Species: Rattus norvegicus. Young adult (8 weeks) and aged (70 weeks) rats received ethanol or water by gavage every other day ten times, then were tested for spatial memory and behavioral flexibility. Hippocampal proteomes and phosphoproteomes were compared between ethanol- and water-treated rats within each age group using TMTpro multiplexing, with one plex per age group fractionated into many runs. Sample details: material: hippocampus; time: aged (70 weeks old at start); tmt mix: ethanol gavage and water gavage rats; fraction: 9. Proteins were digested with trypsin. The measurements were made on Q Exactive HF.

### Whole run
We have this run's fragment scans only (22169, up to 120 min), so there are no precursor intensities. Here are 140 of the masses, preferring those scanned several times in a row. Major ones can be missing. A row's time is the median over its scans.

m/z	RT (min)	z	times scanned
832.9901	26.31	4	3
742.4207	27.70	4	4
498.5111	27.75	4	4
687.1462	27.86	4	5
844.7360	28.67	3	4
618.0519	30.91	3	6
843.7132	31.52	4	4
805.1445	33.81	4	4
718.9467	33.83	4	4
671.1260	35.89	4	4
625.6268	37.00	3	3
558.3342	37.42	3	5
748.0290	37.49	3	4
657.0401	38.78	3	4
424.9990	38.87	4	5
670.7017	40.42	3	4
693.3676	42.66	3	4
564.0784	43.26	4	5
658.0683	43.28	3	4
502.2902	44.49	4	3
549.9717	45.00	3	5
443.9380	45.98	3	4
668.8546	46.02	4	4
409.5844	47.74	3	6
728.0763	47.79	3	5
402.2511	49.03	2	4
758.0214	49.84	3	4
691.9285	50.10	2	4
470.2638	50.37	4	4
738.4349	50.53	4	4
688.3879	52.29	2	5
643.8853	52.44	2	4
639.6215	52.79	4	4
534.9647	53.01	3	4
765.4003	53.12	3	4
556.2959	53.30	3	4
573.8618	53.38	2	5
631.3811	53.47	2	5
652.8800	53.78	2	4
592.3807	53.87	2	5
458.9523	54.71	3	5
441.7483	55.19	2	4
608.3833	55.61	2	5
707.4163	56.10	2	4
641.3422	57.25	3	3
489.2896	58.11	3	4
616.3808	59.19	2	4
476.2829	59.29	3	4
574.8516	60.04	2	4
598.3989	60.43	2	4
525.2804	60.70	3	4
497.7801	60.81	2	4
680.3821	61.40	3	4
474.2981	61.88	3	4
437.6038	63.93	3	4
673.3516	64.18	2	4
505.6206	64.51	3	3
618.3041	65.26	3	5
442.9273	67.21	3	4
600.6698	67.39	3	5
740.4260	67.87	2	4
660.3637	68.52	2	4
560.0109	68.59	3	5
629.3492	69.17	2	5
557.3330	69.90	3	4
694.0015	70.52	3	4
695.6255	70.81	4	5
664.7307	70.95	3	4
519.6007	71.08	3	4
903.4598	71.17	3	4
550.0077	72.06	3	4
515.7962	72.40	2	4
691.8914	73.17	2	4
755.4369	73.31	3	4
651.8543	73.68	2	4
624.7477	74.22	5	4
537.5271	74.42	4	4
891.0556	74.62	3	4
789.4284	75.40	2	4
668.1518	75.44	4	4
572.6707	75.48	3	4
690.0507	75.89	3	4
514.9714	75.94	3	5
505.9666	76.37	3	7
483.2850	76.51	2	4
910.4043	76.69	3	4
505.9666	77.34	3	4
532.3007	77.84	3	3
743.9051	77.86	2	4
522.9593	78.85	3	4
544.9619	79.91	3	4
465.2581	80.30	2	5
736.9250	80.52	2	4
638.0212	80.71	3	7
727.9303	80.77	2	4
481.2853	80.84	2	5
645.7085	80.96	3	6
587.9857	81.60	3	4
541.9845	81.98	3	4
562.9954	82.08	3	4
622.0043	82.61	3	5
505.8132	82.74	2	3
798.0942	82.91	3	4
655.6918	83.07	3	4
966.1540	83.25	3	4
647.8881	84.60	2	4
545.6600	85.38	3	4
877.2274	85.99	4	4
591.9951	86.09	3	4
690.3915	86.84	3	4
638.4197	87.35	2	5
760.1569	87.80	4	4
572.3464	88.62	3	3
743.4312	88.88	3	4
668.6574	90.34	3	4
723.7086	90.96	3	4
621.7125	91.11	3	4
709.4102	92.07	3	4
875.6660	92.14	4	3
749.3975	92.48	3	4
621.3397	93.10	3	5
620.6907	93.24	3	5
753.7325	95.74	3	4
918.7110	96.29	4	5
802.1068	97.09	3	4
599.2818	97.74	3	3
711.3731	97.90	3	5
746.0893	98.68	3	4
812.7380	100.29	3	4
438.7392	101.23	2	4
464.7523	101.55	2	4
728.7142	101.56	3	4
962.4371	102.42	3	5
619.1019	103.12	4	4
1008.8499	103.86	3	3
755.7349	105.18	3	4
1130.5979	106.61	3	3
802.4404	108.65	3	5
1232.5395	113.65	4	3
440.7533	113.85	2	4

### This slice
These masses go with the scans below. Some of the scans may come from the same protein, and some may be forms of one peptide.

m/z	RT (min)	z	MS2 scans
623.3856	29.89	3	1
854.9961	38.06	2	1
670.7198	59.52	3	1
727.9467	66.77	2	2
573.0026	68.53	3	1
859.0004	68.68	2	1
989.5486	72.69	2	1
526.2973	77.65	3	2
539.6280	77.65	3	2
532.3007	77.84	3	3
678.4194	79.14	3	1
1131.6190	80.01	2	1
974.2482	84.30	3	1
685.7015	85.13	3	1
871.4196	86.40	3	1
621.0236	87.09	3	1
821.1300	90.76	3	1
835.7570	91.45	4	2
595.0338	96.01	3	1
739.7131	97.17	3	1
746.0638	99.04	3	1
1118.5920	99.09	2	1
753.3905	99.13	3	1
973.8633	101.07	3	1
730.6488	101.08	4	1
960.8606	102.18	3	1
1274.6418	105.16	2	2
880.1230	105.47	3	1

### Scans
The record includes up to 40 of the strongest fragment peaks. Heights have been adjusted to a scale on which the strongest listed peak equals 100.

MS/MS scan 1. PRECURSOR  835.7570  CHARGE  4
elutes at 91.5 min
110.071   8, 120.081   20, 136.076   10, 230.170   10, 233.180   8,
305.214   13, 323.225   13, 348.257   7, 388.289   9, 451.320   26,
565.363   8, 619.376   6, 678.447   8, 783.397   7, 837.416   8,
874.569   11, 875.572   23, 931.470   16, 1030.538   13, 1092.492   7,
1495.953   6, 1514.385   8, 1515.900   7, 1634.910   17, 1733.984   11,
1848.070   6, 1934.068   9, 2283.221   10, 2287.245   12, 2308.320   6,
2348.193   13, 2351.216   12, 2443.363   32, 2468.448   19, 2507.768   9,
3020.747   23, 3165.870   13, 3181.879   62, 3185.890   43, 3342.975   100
Matched peaks: -
Hits: unidentified

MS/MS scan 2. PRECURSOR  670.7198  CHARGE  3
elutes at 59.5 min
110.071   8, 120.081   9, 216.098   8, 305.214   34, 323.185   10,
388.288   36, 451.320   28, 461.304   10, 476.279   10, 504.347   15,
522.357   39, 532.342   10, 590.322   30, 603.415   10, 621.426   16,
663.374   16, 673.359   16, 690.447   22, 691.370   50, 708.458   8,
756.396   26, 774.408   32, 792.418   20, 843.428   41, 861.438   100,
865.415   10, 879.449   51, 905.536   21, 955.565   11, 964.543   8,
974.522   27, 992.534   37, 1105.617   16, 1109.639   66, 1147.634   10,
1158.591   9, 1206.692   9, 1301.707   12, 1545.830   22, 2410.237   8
Matched peaks: 451.320: y1, 522.357: y2, 621.426: y3, 708.458: y4, 905.536: y6, 476.279: b2, 590.322: b3, 691.370: b4, 792.418: b5, 879.449: b6, 992.534: b7, 1105.617: b8, 504.347: y2-H2O, 603.415: y3-H2O, 690.447: y4-H2O, 673.359: b4-H2O, 774.408: b5-H2O, 861.438: b6-H2O, 974.522: b7-H2O, 663.374: a4, 964.543: a7, 216.098: int. NT, 305.214: cleaved tag
Hits:
- (tmtpro)-GNNTTSLLS(-h2o)QSVAK(tmtpro) (about even, 50%)
- (tmtpro)-GNNTTSLLSQS(-h2o)VAK(tmtpro) (less likely, 35%)
Source protein: Cytochrome b-c1 complex subunit 2, mitochondrial (Uqcrc2, P32551)

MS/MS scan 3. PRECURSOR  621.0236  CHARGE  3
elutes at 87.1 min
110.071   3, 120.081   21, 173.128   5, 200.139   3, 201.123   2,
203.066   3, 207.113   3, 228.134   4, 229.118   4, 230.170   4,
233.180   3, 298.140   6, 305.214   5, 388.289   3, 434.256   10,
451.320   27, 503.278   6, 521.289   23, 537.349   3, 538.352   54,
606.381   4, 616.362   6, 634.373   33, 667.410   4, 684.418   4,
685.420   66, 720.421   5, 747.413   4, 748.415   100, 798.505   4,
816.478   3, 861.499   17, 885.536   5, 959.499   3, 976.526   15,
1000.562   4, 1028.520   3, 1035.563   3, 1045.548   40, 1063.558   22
Matched peaks: 451.320: y1, 538.352: y2, 685.420: y3, 798.505: y4, 885.536: y5, 1000.562: y6, 434.256: b1, 521.289: b2, 634.373: b3, 748.415: b4, 861.499: b5, 976.526: b6, 1063.558: b7, 667.410: y3-H2O, 503.278: b2-H2O, 616.362: b3-H2O, 959.499: b6-NH3, 1045.548: b7-H2O, 606.381: a3, 720.421: a4, 1035.563: a7, 173.128: int. SL-CO, 200.139: int. LN-CO, 201.123: int. SL, 203.066: int. DS, 228.134: int. LN, 229.118: int. ID, 120.081: F immonium, 305.214: cleaved tag
Hits:
- (tmtpro)-ESLNIDSIFSK(tmtpro) (almost certain, 99%)
Source protein: Ubiquitin carboxyl-terminal hydrolase 54 (Usp54, Q6IE24)

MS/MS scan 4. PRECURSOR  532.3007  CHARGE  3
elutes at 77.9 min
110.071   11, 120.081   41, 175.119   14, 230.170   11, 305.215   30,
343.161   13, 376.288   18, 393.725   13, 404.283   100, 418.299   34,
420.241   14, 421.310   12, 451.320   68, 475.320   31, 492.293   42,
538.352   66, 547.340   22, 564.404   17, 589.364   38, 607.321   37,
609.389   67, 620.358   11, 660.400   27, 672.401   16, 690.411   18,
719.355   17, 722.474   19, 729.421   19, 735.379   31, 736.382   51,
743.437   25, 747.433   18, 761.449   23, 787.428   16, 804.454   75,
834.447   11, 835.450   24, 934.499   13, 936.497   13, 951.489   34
Matched peaks: 175.119: y1, 492.293: y4, 607.321: y5, 735.379: y6, 834.447: y7, 404.283: b1, 660.400: b3, 761.449: b4, 743.437: b4-H2O, 376.288: a1, 343.161: int. VQD, 120.081: F immonium, 305.215: cleaved tag
Hits:
- (tmtpro)-VQQTVQDLFGR (almost certain, 99%)
Source protein: Stress-70 protein, mitochondrial (Hspa9, P48721)

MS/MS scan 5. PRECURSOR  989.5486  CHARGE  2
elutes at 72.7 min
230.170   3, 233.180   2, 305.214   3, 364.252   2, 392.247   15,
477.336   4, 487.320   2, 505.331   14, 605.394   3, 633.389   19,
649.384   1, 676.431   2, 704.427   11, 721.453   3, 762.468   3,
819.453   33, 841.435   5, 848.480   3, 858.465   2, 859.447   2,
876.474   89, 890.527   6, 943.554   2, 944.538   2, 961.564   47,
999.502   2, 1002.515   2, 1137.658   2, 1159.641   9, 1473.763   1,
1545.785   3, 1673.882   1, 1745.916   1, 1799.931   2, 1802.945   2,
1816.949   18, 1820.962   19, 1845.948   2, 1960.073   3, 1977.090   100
Matched peaks: 1137.658: y8, 1473.763: y11, 392.247: b1, 505.331: b2, 633.389: b3, 704.427: b4, 841.435: b5, 487.320: b2-H2O, 364.252: a1, 477.336: a2, 605.394: a3, 676.431: a4, 305.214: cleaved tag
Hits:
- (tmtpro)-SIQADGLVWGSSK(tmtpro), carrying a sodium ion in place of a proton (+21.982 Da) at an undetermined site (about even, 40%)
Source protein: Elongation factor 1-beta (Eef1b2, A6IPG1), if the peptide is right

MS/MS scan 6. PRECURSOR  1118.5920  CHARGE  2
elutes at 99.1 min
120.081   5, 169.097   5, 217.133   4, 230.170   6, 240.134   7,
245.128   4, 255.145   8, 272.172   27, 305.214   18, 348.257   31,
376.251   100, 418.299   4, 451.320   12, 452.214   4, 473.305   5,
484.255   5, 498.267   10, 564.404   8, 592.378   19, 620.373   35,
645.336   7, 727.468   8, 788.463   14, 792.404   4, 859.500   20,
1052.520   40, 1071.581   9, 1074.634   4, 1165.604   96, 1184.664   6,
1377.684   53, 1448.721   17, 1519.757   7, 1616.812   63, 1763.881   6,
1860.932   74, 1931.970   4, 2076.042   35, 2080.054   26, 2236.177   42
Matched peaks: 272.172: y2, 498.267: y4, 645.336: y5, 792.404: y6, 1052.520: y8, 1165.604: y9, 1377.684: y11, 1448.721: y12, 1519.757: y13, 1616.812: y14, 1763.881: y15, 1860.932: y16, 376.251: b1, 473.305: b2, 620.373: b3, 788.463: b5, 859.500: b6, 1071.581: b8, 1184.664: b9, 255.145: y2-NH3, 348.257: a1, 592.378: a3, 2236.177: p, 169.097: int. PA, 217.133: int. PF-CO, 240.134: int. PAA, 245.128: int. PF, 452.214: int. PAAPD, 484.255: int. PFPAA, 120.081: F immonium, 305.214: cleaved tag
Hits:
- (tmtpro)-APFPAAPDIPYFFPEPR (almost certain, 99%)
Source protein: Adhesion G-protein coupled receptor G1 (Adgrg1, Q8K3V3)

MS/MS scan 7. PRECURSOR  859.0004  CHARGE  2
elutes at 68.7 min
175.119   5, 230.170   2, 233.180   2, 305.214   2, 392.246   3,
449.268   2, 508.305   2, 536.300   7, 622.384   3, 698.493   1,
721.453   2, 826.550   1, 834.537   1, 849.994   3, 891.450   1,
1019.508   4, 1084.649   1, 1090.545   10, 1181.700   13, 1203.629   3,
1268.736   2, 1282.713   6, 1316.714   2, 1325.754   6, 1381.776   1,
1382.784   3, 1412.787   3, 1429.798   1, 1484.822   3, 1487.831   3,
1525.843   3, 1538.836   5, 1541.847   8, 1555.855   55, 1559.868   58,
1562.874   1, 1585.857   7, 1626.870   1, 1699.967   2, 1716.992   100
Matched peaks: 175.119: y1, 698.493: y6, 826.550: y7, 1084.649: y10, 1181.700: y11, 1268.736: y12, 1325.754: y13, 392.246: b1, 449.268: b2, 536.300: b3, 891.450: b7, 1019.508: b8, 1090.545: b9, 1203.629: b10, 1316.714: b11, 1429.798: b12, 1525.843: b13-NH3, 508.305: a3, 849.994: p-H2O++, 1716.992: p, 305.214: cleaved tag
Hits:
- (tmtpro)-SGSPGSNQALLLLR (almost certain, 99%)
Source protein: Leucine-rich PPR motif-containing protein, mitochondrial (Lrpprc, Q5SGE0)

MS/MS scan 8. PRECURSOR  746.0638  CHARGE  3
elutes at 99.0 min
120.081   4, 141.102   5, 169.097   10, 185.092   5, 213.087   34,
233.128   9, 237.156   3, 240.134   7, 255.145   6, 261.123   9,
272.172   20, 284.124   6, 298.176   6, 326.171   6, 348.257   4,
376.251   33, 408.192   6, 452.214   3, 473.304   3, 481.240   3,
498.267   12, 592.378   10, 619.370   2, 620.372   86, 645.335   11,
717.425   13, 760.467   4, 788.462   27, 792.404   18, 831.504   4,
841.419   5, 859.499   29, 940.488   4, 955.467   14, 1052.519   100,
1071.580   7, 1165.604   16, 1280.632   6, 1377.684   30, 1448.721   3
The same neutral mass as scan 6, in a different charge state and at about the same time. The peaks in common include that scan's y2, y4, y5, y6, y8, y9, y11 and y12.
Matched peaks: 272.172: y2, 498.267: y4, 645.335: y5, 792.404: y6, 955.467: y7, 1052.519: y8, 1165.604: y9, 1280.632: y10, 1377.684: y11, 1448.721: y12, 376.251: b1, 473.304: b2, 620.372: b3, 717.425: b4, 788.462: b5, 859.499: b6, 1071.580: b8, 255.145: y2-NH3, 481.240: y4-NH3, 348.257: a1, 592.378: a3, 760.467: a5, 831.504: a6, 141.102: int. PA-CO, 169.097: int. PA, 185.092: int. PD-CO, 213.087: int. PD, 233.128: int. PY-CO, 240.134: int. PAA, 261.123: int. PY, 284.124: int. APD, 326.171: int. PDI, 408.192: int. PYF, 452.214: int. PAAPD, 120.081: F immonium
Hits:
- (tmtpro)-APFPAAPDIPYFFPEPR (almost certain, 99%)
Source protein: Adhesion G-protein coupled receptor G1 (Adgrg1, Q8K3V3)

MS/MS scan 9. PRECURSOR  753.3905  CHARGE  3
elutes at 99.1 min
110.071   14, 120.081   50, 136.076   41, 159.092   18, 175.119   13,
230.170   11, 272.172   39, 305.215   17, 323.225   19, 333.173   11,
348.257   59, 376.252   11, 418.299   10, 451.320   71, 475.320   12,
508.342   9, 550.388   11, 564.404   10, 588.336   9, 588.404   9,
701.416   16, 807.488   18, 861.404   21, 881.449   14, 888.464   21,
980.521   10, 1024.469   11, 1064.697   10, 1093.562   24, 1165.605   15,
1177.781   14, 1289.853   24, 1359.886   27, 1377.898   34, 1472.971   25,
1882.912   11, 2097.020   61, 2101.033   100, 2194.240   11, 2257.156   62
Matched peaks: 175.119: y1, 272.172: y2, 1165.605: y9, 1882.912: y16, 376.252: b1, 1093.562: b8, 348.257: a1, 120.081: F immonium, 136.076: Y immonium, 305.215: cleaved tag
Hits:
- (tmtpro)-APFPAAPDIPYFFPEPR, carrying a sodium ion in place of a proton (+21.982 Da) at an undetermined site (less likely, 35%)
Source protein: Adhesion G-protein coupled receptor G1 (Adgrg1, Q8K3V3), if the peptide is right

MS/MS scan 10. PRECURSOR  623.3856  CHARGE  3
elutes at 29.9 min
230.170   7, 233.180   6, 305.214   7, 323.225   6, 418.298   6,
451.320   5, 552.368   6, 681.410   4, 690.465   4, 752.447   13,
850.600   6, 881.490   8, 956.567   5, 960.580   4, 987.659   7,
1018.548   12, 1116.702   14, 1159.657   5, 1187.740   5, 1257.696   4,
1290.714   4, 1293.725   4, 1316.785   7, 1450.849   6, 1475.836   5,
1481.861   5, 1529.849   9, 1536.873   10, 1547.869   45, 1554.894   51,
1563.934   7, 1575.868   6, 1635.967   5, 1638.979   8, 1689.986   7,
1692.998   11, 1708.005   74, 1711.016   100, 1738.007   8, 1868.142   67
Matched peaks: 451.320: y1, 552.368: y2, 681.410: y3, 752.447: y4, 881.490: y5, 1018.548: y6, 1450.849: y7, 418.298: b1, 850.600: b2, 987.659: b3, 1116.702: b4, 1187.740: b5, 1316.785: b6, 1868.142: p, 305.214: cleaved tag
Hits:
- (tmtpro)-LK(tmtpro)HEAETK(tmtpro) (almost certain, 99%)
Source protein: WASH complex subunit 4 (Washc4, A0ABK0LHS6)

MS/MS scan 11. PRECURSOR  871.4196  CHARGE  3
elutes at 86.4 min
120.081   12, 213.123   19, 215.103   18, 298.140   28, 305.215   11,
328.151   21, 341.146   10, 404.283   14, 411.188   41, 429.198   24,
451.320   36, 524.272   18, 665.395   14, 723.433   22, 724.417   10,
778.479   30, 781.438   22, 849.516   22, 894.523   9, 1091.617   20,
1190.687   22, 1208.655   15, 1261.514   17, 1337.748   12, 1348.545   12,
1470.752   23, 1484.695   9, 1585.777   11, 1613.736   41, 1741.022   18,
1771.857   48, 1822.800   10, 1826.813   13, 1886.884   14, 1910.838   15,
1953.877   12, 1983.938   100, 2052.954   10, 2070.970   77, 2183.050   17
Matched peaks: 451.320: y1, 723.433: y4, 1208.655: y8, 1470.752: y10, 1585.777: y11, 1771.857: y12, 1886.884: y13, 1983.938: y14, 2070.970: y15, 213.123: b2, 328.151: b3, 429.198: b4, 2052.954: y15-H2O, 411.188: b4-H2O, 524.272: b5-H2O, 215.103: int. VD, 120.081: F immonium, 305.215: cleaved tag
Hits:
- (ac)-AVDTLSPDWDFDRVDDGSQK(tmtpro) (almost certain, 99%)
Source protein: WASH complex subunit 4 (Washc4, A0ABK0LHS6)

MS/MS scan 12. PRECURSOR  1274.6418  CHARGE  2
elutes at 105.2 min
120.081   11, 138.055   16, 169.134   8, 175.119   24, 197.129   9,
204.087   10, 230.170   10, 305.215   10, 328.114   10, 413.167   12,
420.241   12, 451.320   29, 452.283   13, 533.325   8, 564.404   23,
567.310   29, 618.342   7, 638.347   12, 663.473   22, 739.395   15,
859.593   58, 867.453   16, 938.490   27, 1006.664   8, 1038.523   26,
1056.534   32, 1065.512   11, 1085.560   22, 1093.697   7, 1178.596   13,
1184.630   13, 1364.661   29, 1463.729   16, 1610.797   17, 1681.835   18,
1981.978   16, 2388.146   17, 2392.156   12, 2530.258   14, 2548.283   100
Matched peaks: 175.119: y1, 1065.512: y8, 1178.596: y9, 1364.661: y11, 1463.729: y12, 1610.797: y13, 1681.835: y14, 1981.978: y17, 452.283: b1, 567.310: b2, 638.347: b3, 739.395: b4, 867.453: b5, 938.490: b6, 1085.560: b7, 1184.630: b8, 2548.283: p, 120.081: F immonium, 305.215: cleaved tag
Hits:
- (tmtpro)-FDATQAFVGELSQFNIWDR (almost certain, 99%)
Source protein: Neuronal pentraxin-2 (Nptx2, P97738)

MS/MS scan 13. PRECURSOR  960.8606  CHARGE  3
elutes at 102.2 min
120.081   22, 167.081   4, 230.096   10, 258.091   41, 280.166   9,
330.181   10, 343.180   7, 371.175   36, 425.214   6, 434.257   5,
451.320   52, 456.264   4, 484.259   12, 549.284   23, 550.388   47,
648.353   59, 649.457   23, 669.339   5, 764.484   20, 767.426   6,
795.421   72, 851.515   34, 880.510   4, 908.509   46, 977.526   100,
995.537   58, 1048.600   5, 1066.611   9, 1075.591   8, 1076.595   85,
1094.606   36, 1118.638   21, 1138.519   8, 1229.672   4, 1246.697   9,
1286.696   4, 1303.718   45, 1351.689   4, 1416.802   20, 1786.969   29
Matched peaks: 451.320: y1, 550.388: y2, 649.457: y3, 764.484: y4, 851.515: y5, 1118.638: y8, 1246.697: y9, 1303.718: y10, 1416.802: y11, 1786.969: y14, 434.257: b1, 549.284: b2, 648.353: b3, 795.421: b4, 908.509: b5, 995.537: b6, 1094.606: b7, 1351.689: b9, 1229.672: y9-NH3, 1286.696: y10-NH3, 977.526: b6-H2O, 1076.595: b7-H2O, 767.426: a4, 880.510: a5, 1066.611: a7, 230.096: int. PC(cam)-CO, 258.091: int. PC(cam), 371.175: int. PC(cam)I, 484.259: int. PC(cam)IL, 669.339: int. PC(cam)ILGQ, 120.081: F immonium
Hits:
- (tmtpro)-EDVFLSVPC(cam)ILGQN(-nh3)GISDVVK(tmtpro) (more likely than not, 65%)
- (tmtpro)-EDVFLSVPC(cam)ILGQ(-nh3)NGISDVVK(tmtpro) (less likely, 5%)
Source protein: L-lactate dehydrogenase A chain (Ldha, P04642), if the peptide is right

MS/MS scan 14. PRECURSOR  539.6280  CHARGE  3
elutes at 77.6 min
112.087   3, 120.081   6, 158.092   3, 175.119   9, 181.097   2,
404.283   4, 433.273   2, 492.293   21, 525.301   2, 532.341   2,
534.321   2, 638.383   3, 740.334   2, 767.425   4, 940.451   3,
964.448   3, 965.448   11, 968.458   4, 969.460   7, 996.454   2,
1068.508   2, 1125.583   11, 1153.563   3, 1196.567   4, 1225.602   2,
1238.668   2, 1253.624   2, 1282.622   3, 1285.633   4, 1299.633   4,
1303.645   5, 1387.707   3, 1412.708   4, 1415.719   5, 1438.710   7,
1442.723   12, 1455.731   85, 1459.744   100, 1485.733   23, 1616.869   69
Relative to scan 4, this peptide measures about 21.98 Da heavier. Shared peaks include that scan's b1, y1 and y4.
Matched peaks: 175.119: y1, 492.293: y4, 404.283: b1, 532.341: b2, 1125.583: b7, 1238.668: b8, 158.092: y1-NH3, 740.334: y6-NH3, 940.451: y8-NH3, 1068.508: y9-NH3, 1196.567: y10-NH3, 1616.869: p, 112.087: R-NH3 immonium, 120.081: F immonium
Hits:
- (tmtpro)-VQQTVQDLFGR with a sodium ion in place of a proton (+21.982 Da) (unlocalised) (highly likely, 90%)
Source protein: Stress-70 protein, mitochondrial (Hspa9, P48721)

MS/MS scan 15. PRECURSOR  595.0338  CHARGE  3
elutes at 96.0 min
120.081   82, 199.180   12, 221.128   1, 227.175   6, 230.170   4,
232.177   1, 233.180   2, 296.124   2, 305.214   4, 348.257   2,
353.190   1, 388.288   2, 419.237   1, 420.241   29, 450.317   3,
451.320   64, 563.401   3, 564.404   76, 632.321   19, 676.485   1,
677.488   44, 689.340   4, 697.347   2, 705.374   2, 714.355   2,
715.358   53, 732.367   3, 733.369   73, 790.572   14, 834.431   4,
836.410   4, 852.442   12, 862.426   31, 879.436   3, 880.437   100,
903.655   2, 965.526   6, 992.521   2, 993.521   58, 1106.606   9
Matched peaks: 451.320: y1, 564.404: y2, 677.488: y3, 790.572: y4, 903.655: y5, 420.241: b1, 632.321: b3, 733.369: b4, 880.437: b5, 993.521: b6, 1106.606: b7, 715.358: b4-H2O, 862.426: b5-H2O, 705.374: a4, 852.442: a5, 965.526: a6, 199.180: int. LI-CO, 227.175: int. LI, 120.081: F immonium, 305.214: cleaved tag
Hits:
- (tmtpro)-DPDTFLIIIK(tmtpro) (almost certain, 99%)
Source protein: 3-hydroxyisobutyryl-CoA hydrolase, mitochondrial (Hibch, Q5XIE6)

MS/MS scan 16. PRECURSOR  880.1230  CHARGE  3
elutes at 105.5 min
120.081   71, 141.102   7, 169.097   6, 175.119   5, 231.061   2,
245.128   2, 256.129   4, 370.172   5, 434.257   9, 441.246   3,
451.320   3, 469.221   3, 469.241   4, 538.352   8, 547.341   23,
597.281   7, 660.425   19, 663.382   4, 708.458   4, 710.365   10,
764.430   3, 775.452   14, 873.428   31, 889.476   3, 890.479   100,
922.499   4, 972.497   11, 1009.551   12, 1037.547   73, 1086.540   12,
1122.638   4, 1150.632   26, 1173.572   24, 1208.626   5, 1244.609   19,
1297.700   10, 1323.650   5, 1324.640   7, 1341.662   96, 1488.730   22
Matched peaks: 175.119: y1, 469.221: y3, 597.281: y4, 710.365: y5, 873.428: y6, 972.497: y7, 1086.540: y8, 1173.572: y9, 1244.609: y10, 1341.662: y11, 1488.730: y12, 434.257: b1, 547.341: b2, 660.425: b3, 775.452: b4, 890.479: b5, 1037.547: b6, 1150.632: b7, 1297.700: b8, 1323.650: y11-H2O, 1324.640: y11-NH3, 1009.551: a6, 1122.638: a7, 141.102: int. PA-CO, 169.097: int. PA, 231.061: int. DD, 245.128: int. FP, 256.129: int. PAS, 370.172: int. PASN, 469.241: int. PASNV, 120.081: F immonium
Hits:
- (tmtpro)-ELIDDFIFPASNVYLQYMR (almost certain, 99%)
Source protein: ubiquitinyl hydrolase 1 (Usp9x, A0A0G2K2C7)

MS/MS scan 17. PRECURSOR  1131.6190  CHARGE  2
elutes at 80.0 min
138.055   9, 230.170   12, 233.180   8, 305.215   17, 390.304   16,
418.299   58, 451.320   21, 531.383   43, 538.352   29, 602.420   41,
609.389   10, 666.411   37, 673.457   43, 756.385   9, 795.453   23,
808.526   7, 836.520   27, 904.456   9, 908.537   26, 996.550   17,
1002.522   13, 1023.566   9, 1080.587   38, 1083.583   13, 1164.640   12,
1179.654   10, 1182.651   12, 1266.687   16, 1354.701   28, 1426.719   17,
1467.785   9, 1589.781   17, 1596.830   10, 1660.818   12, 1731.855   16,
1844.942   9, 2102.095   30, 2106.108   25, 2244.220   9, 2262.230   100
Matched peaks: 451.320: y1, 538.352: y2, 609.389: y3, 666.411: y4, 795.453: y5, 908.537: y6, 1023.566: y7, 1080.587: y8, 1179.654: y9, 1266.687: y10, 1426.719: y11, 1589.781: y12, 1660.818: y13, 1731.855: y14, 1844.942: y15, 418.299: b1, 531.383: b2, 602.420: b3, 673.457: b4, 836.520: b5, 996.550: b6, 1083.583: b7, 1182.651: b8, 1354.701: b10, 1467.785: b11, 1596.830: b12, 1164.640: b8-H2O, 390.304: a1, 808.526: a5, 2262.230: p, 305.215: cleaved tag
Hits:
- (tmtpro)-LIAAYC(cam)SVGDIEGASK(tmtpro) (almost certain, 99%)
Source protein: Leucine-rich PPR motif-containing protein, mitochondrial (Lrpprc, Q5SGE0)

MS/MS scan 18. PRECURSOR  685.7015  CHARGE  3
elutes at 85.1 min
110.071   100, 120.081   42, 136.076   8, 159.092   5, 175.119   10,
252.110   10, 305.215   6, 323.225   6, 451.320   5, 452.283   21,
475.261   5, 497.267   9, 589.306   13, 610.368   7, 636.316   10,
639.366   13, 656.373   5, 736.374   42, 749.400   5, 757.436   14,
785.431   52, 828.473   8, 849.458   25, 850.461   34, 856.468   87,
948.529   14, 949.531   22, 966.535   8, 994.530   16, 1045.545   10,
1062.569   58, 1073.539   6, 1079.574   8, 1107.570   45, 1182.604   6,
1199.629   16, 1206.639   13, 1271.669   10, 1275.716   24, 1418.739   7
Matched peaks: 175.119: y1, 475.261: y4, 589.306: y5, 736.374: y6, 849.458: y7, 948.529: y8, 1062.569: y9, 1199.629: y10, 452.283: b1, 785.431: b3, 856.468: b4, 497.267: b5++, 1107.570: b6, 1206.639: b7, 1045.545: y9-NH3, 1182.604: y10-NH3, 610.368: a2, 757.436: a3, 828.473: a4, 1079.574: a6, 252.110: int. HN, 110.071: H immonium, 120.081: F immonium, 159.092: W immonium, 305.215: cleaved tag
Hits:
- (tmtpro)-FWFAHNVLFNVSNR (almost certain, 99%)
Source protein: ubiquitinyl hydrolase 1 (Usp9x, A0A0G2K2C7)

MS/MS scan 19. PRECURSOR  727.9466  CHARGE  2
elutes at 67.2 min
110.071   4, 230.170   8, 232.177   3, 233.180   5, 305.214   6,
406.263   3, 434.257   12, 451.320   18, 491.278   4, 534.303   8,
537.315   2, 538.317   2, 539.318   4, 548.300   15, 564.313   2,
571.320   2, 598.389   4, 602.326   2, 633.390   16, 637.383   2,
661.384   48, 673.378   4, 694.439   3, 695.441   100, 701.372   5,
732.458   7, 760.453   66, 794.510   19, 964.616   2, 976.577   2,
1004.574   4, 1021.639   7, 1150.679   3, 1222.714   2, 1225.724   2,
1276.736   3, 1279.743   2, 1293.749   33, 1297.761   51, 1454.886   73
Matched peaks: 451.320: y1, 598.389: y2, 695.441: y3, 794.510: y4, 964.616: y6, 1021.639: y7, 434.257: b1, 491.278: b2, 548.300: b3, 661.384: b4, 760.453: b5, 1004.574: b7, 406.263: a1, 633.390: a4, 732.458: a5, 976.577: a7, 1454.886: p, 305.214: cleaved tag
Hits:
- (tmtpro)-EGGIVPFK(tmtpro) (almost certain, 99%)
Source protein: Plasma membrane calcium-transporting ATPase 4 (Atp2b4, Q64542)

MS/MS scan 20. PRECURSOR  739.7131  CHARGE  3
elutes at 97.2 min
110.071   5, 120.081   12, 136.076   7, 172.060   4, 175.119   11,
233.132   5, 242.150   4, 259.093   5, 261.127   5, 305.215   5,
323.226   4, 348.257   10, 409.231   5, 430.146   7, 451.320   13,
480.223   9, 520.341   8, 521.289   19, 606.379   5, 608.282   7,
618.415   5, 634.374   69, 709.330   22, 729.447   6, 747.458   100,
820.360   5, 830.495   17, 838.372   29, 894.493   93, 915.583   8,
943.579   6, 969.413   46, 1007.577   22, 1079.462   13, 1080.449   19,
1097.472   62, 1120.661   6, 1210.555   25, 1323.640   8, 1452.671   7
Matched peaks: 175.119: y1, 480.223: y4, 608.282: y5, 709.330: y6, 838.372: y7, 969.413: y8, 1097.472: y9, 1210.555: y10, 1323.640: y11, 521.289: b2, 634.374: b3, 747.458: b4, 894.493: b5, 1007.577: b6, 1120.661: b7, 820.360: y7-H2O, 1079.462: y9-H2O, 1080.449: y9-NH3, 1452.671: y12-H2O, 729.447: b4-H2O, 830.495: b5-CH4SO, 943.579: b6-CH4SO, 606.379: a3, 233.132: int. LM(ox)-CO, 242.150: int. IQ, 261.127: int. LM(ox), 305.215: cleaved tag
Hits:
- (tmtpro)-SELLM(ox)IIQMETQSSMR (almost certain, 99%)
Source protein: Importin 5 (Ipo5, A0ABK0LAL4)

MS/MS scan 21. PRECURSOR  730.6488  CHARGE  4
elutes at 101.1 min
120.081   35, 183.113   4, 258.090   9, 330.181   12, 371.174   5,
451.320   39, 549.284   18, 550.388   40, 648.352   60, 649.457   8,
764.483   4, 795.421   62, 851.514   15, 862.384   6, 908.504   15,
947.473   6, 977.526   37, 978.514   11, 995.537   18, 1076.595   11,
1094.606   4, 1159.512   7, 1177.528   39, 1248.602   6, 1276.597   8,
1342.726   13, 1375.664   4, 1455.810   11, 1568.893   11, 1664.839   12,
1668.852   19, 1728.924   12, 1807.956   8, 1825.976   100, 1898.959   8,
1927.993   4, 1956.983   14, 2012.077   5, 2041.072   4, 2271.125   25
Matched peaks: -
Hits: unassigned

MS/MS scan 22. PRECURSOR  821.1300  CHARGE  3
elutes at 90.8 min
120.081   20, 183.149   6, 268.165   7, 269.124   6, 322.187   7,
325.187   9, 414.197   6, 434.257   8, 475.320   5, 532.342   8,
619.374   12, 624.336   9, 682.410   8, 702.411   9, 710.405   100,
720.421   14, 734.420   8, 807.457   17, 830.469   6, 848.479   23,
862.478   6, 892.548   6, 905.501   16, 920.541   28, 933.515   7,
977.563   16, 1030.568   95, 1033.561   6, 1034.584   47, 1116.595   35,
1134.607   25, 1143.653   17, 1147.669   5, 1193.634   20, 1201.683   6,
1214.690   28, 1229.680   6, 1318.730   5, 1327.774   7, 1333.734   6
Matched peaks: 322.187: y2, 734.420: y6, 862.478: y7, 933.515: y8, 1030.568: y9, 1143.653: y10, 1214.690: y11, 1327.774: y12, 807.457: y15++, 475.320: b2, 532.342: b3, 619.374: b4, 720.421: b5, 848.479: b6, 905.501: b7, 1033.561: b8, 1134.607: b9, 1318.730: b11, 702.411: b5-H2O, 830.469: b6-H2O, 1116.595: b9-H2O, 1229.680: b10-H2O, 120.081: F immonium
Hits:
- (tmtpro)-GLGSTQGQTIALPAQGLIEFR (almost certain, 99%)
Source protein: Transcriptional activator protein Pur-alpha (Fragments) (Pura, P86252)

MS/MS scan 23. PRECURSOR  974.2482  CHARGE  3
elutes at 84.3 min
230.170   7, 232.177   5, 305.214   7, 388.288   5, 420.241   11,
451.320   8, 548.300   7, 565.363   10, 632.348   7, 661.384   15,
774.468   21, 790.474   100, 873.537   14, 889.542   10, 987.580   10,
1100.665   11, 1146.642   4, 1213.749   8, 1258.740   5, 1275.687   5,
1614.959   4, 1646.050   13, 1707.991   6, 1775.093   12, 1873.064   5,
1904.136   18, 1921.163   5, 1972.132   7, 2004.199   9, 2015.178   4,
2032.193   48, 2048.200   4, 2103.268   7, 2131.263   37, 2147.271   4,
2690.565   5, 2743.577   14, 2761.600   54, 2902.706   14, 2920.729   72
Matched peaks: 451.320: y1, 565.363: y2, 790.474: y4, 889.542: y5, 1146.642: y7, 1275.687: y8, 1707.991: y9, 2048.200: y12, 2147.271: y13, 420.241: b1, 548.300: b2, 661.384: b3, 774.468: b4, 873.537: b5, 987.580: b6, 1100.665: b7, 1213.749: b8, 1646.050: b9, 1775.093: b10, 1904.136: b11, 2032.193: b12, 2131.263: b13, 2015.178: b12-NH3, 2004.199: a12, 2103.268: a13, 2920.729: p, 305.214: cleaved tag
Hits:
- (tmtpro)-DQLIVNLLK(tmtpro)EEQVPQNK(tmtpro) (almost certain, 99%)
Source protein: L-lactate dehydrogenase A chain (Ldha, P04642)

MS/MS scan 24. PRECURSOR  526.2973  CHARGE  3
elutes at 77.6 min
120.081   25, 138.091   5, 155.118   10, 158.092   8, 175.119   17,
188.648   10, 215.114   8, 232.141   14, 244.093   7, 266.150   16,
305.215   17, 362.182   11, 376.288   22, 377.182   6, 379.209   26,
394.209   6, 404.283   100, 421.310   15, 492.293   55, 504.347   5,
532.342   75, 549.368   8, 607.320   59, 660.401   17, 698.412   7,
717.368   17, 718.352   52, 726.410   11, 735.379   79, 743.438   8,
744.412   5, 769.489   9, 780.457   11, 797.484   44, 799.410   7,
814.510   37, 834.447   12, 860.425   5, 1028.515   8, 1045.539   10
Relative to scan 4, the neutral mass is about 18.01 Da lighter. The peaks in common include scan 4's b1, b3, y1, y4, y5, y6 and y7. Shifted by that mass: that scan's b4 to 743.438.
Matched peaks: 175.119: y1, 232.141: y2, 379.209: y3, 492.293: y4, 607.320: y5, 735.379: y6, 834.447: y7, 1045.539: y9, 404.283: b1, 532.342: b2, 660.401: b3, 743.438: b4, 158.092: y1-NH3, 215.114: y2-NH3, 362.182: y3-NH3, 717.368: y6-H2O, 718.352: y6-NH3, 1028.515: y9-NH3, 726.410: b4-NH3, 376.288: a1, 504.347: a2, 244.093: int. QD, 120.081: F immonium, 305.215: cleaved tag
Hits:
- (tmtpro)-VQQT(-h2o)VQDLFGR (highly likely, 90%)
Source protein: Stress-70 protein, mitochondrial (Hspa9, P48721)

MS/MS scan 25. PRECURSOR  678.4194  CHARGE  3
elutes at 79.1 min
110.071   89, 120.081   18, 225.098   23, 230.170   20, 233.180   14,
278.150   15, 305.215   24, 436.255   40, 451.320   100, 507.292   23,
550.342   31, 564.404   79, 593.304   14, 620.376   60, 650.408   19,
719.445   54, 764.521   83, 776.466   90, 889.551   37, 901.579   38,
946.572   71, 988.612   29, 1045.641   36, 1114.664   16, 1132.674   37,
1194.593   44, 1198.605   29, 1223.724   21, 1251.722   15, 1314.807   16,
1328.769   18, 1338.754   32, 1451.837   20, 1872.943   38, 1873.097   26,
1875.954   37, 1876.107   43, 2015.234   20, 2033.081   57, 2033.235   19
Matched peaks: 451.320: y1, 564.404: y2, 764.521: y4, 901.579: y5, 988.612: y6, 1314.807: y10, 436.255: b1, 507.292: b2, 620.376: b3, 719.445: b4, 776.466: b5, 889.551: b6, 946.572: b7, 1045.641: b8, 1132.674: b9, 1114.664: b9-H2O, 1251.722: b10-H2O, 1338.754: b11-H2O, 1451.837: b12-H2O, 2033.235: p, 225.098: int. SH, 110.071: H immonium, 305.215: cleaved tag
Hits:
- (tmtpro)-MALVGLGVSHSILK(tmtpro) (almost certain, 99%)
Source protein: Cytochrome b-c1 complex subunit 2, mitochondrial (Uqcrc2, P32551)

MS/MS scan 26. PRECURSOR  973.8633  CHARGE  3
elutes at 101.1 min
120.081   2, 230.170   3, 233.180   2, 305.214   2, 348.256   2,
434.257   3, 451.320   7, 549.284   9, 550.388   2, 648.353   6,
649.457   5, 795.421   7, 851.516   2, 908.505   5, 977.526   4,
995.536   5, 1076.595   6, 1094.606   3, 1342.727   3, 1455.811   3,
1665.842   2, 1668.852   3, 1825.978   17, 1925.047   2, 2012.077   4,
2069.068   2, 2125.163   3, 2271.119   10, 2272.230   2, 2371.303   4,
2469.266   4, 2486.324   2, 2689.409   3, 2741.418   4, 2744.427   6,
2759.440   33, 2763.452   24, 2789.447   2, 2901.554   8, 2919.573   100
Matched peaks: -
Hits: unassigned

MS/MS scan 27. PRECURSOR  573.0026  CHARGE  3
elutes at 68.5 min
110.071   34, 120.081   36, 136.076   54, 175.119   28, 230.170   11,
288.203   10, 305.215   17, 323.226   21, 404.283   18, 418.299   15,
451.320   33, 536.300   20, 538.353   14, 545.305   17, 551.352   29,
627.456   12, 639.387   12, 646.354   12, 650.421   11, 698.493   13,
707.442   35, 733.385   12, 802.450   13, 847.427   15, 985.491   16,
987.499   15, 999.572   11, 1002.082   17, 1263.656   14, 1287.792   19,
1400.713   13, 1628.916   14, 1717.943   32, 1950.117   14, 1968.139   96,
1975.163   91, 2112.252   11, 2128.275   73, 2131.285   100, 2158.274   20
The same neutral mass as scan 7, at another charge and at about the same time. The peaks in common include scan 7's b3, y1 and y6.
Matched peaks: 175.119: y1, 288.203: y2, 627.456: y5, 698.493: y6, 536.300: b3, 305.215: cleaved tag
Hits:
- (tmtpro)-SGSPGSNQALLLLR (highly likely, 90%)
Source protein: Leucine-rich PPR motif-containing protein, mitochondrial (Lrpprc, Q5SGE0)

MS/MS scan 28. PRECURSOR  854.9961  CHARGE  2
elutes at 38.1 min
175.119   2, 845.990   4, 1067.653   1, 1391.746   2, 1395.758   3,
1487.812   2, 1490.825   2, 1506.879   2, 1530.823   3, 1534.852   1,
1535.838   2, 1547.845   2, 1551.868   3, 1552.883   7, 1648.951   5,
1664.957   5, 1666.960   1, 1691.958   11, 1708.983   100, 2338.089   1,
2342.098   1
Matched peaks: 175.119: y1, 1067.653: y6, 1534.852: b8, 1506.879: a8, 845.990: p-H2O++, 1708.983: p
Hits:
- (tmtpro)-VSEVK(tmtpro)PTYR, carrying a sodium ion in place of a proton (+21.982 Da) at an undetermined site (about even, 40%)
Source protein: Transcriptional activator protein Pur-alpha (Fragments) (Pura, P86252), if the peptide is right

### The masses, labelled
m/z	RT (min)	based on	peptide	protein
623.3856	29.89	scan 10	(tmtpro)-LK(tmtpro)HEAETK(tmtpro)	Washc4
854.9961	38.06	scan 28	(tmtpro)-VSEVK(tmtpro)PTYR and a sodium ion in place of a proton (+21.982 Da), position not fixed by the fragments (only a guess)	Pura, if the peptide is right
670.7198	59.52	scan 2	(tmtpro)-GNNTTSLLS(-h2o)QSVAK(tmtpro) (site uncertain)	Uqcrc2
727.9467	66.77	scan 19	(tmtpro)-EGGIVPFK(tmtpro)	Atp2b4
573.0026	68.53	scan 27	(tmtpro)-SGSPGSNQALLLLR	Lrpprc
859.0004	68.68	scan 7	(tmtpro)-SGSPGSNQALLLLR	Lrpprc
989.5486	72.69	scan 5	(tmtpro)-SIQADGLVWGSSK(tmtpro) plus a sodium ion in place of a proton (+21.982 Da), site not determined (only a guess)	Eef1b2, if the peptide is right
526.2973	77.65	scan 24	(tmtpro)-VQQT(-h2o)VQDLFGR	Hspa9
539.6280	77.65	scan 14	(tmtpro)-VQQTVQDLFGR and a sodium ion in place of a proton (+21.982 Da), position not fixed by the fragments	Hspa9
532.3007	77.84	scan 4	(tmtpro)-VQQTVQDLFGR	Hspa9
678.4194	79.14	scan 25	(tmtpro)-MALVGLGVSHSILK(tmtpro)	Uqcrc2
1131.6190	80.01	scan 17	(tmtpro)-LIAAYC(cam)SVGDIEGASK(tmtpro)	Lrpprc
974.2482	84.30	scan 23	(tmtpro)-DQLIVNLLK(tmtpro)EEQVPQNK(tmtpro)	Ldha
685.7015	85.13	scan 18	(tmtpro)-FWFAHNVLFNVSNR	Usp9x
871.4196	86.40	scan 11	(ac)-AVDTLSPDWDFDRVDDGSQK(tmtpro)	Washc4
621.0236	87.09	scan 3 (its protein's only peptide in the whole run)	(tmtpro)-ESLNIDSIFSK(tmtpro)	Usp54 (rests on one peptide)
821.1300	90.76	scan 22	(tmtpro)-GLGSTQGQTIALPAQGLIEFR	Pura
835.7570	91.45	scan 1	unassigned	-
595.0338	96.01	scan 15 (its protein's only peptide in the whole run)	(tmtpro)-DPDTFLIIIK(tmtpro)	Hibch (rests on one peptide)
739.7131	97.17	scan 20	(tmtpro)-SELLM(ox)IIQMETQSSMR	Ipo5
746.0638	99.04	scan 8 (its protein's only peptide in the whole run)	(tmtpro)-APFPAAPDIPYFFPEPR	Adgrg1 (rests on one peptide)
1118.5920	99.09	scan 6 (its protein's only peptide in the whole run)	(tmtpro)-APFPAAPDIPYFFPEPR	Adgrg1 (rests on one peptide)
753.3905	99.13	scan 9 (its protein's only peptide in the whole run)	(tmtpro)-APFPAAPDIPYFFPEPR with a sodium ion in place of a proton (+21.982 Da) (unlocalised) (only a guess)	Adgrg1, if the peptide is right (rests on one peptide)
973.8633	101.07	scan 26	unassigned	-
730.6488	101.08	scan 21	unassigned	-
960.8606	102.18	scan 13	(tmtpro)-EDVFLSVPC(cam)ILGQN(-nh3)GISDVVK(tmtpro) (uncertain)	Ldha, if the peptide is right
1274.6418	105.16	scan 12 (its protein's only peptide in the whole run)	(tmtpro)-FDATQAFVGELSQFNIWDR	Nptx2 (rests on one peptide)
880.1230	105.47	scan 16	(tmtpro)-ELIDDFIFPASNVYLQYMR	Usp9x

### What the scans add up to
- Scans 2 and 25: 2 peptides of Cytochrome b-c1 complex subunit 2, mitochondrial (Uqcrc2, P32551). These scans cover residues 217-230 and 301-314 of its 452 residues.
- Scans 7, 17 and 27: 2 peptides of Leucine-rich PPR motif-containing protein, mitochondrial (Lrpprc, Q5SGE0). These scans cover residues 114-127 and 202-217 of its 1392 residues.
- Scans 10 and 11: 2 peptides of WASH complex subunit 4 (Washc4, A0ABK0LHS6). These scans cover residues 2-21 and 104-111 of its 1188 residues.
- Scans 16 and 18: 2 peptides of ubiquitinyl hydrolase 1 (Usp9x, A0A0G2K2C7). These scans cover residues 1466-1484 and 2091-2104 of its 2559 residues.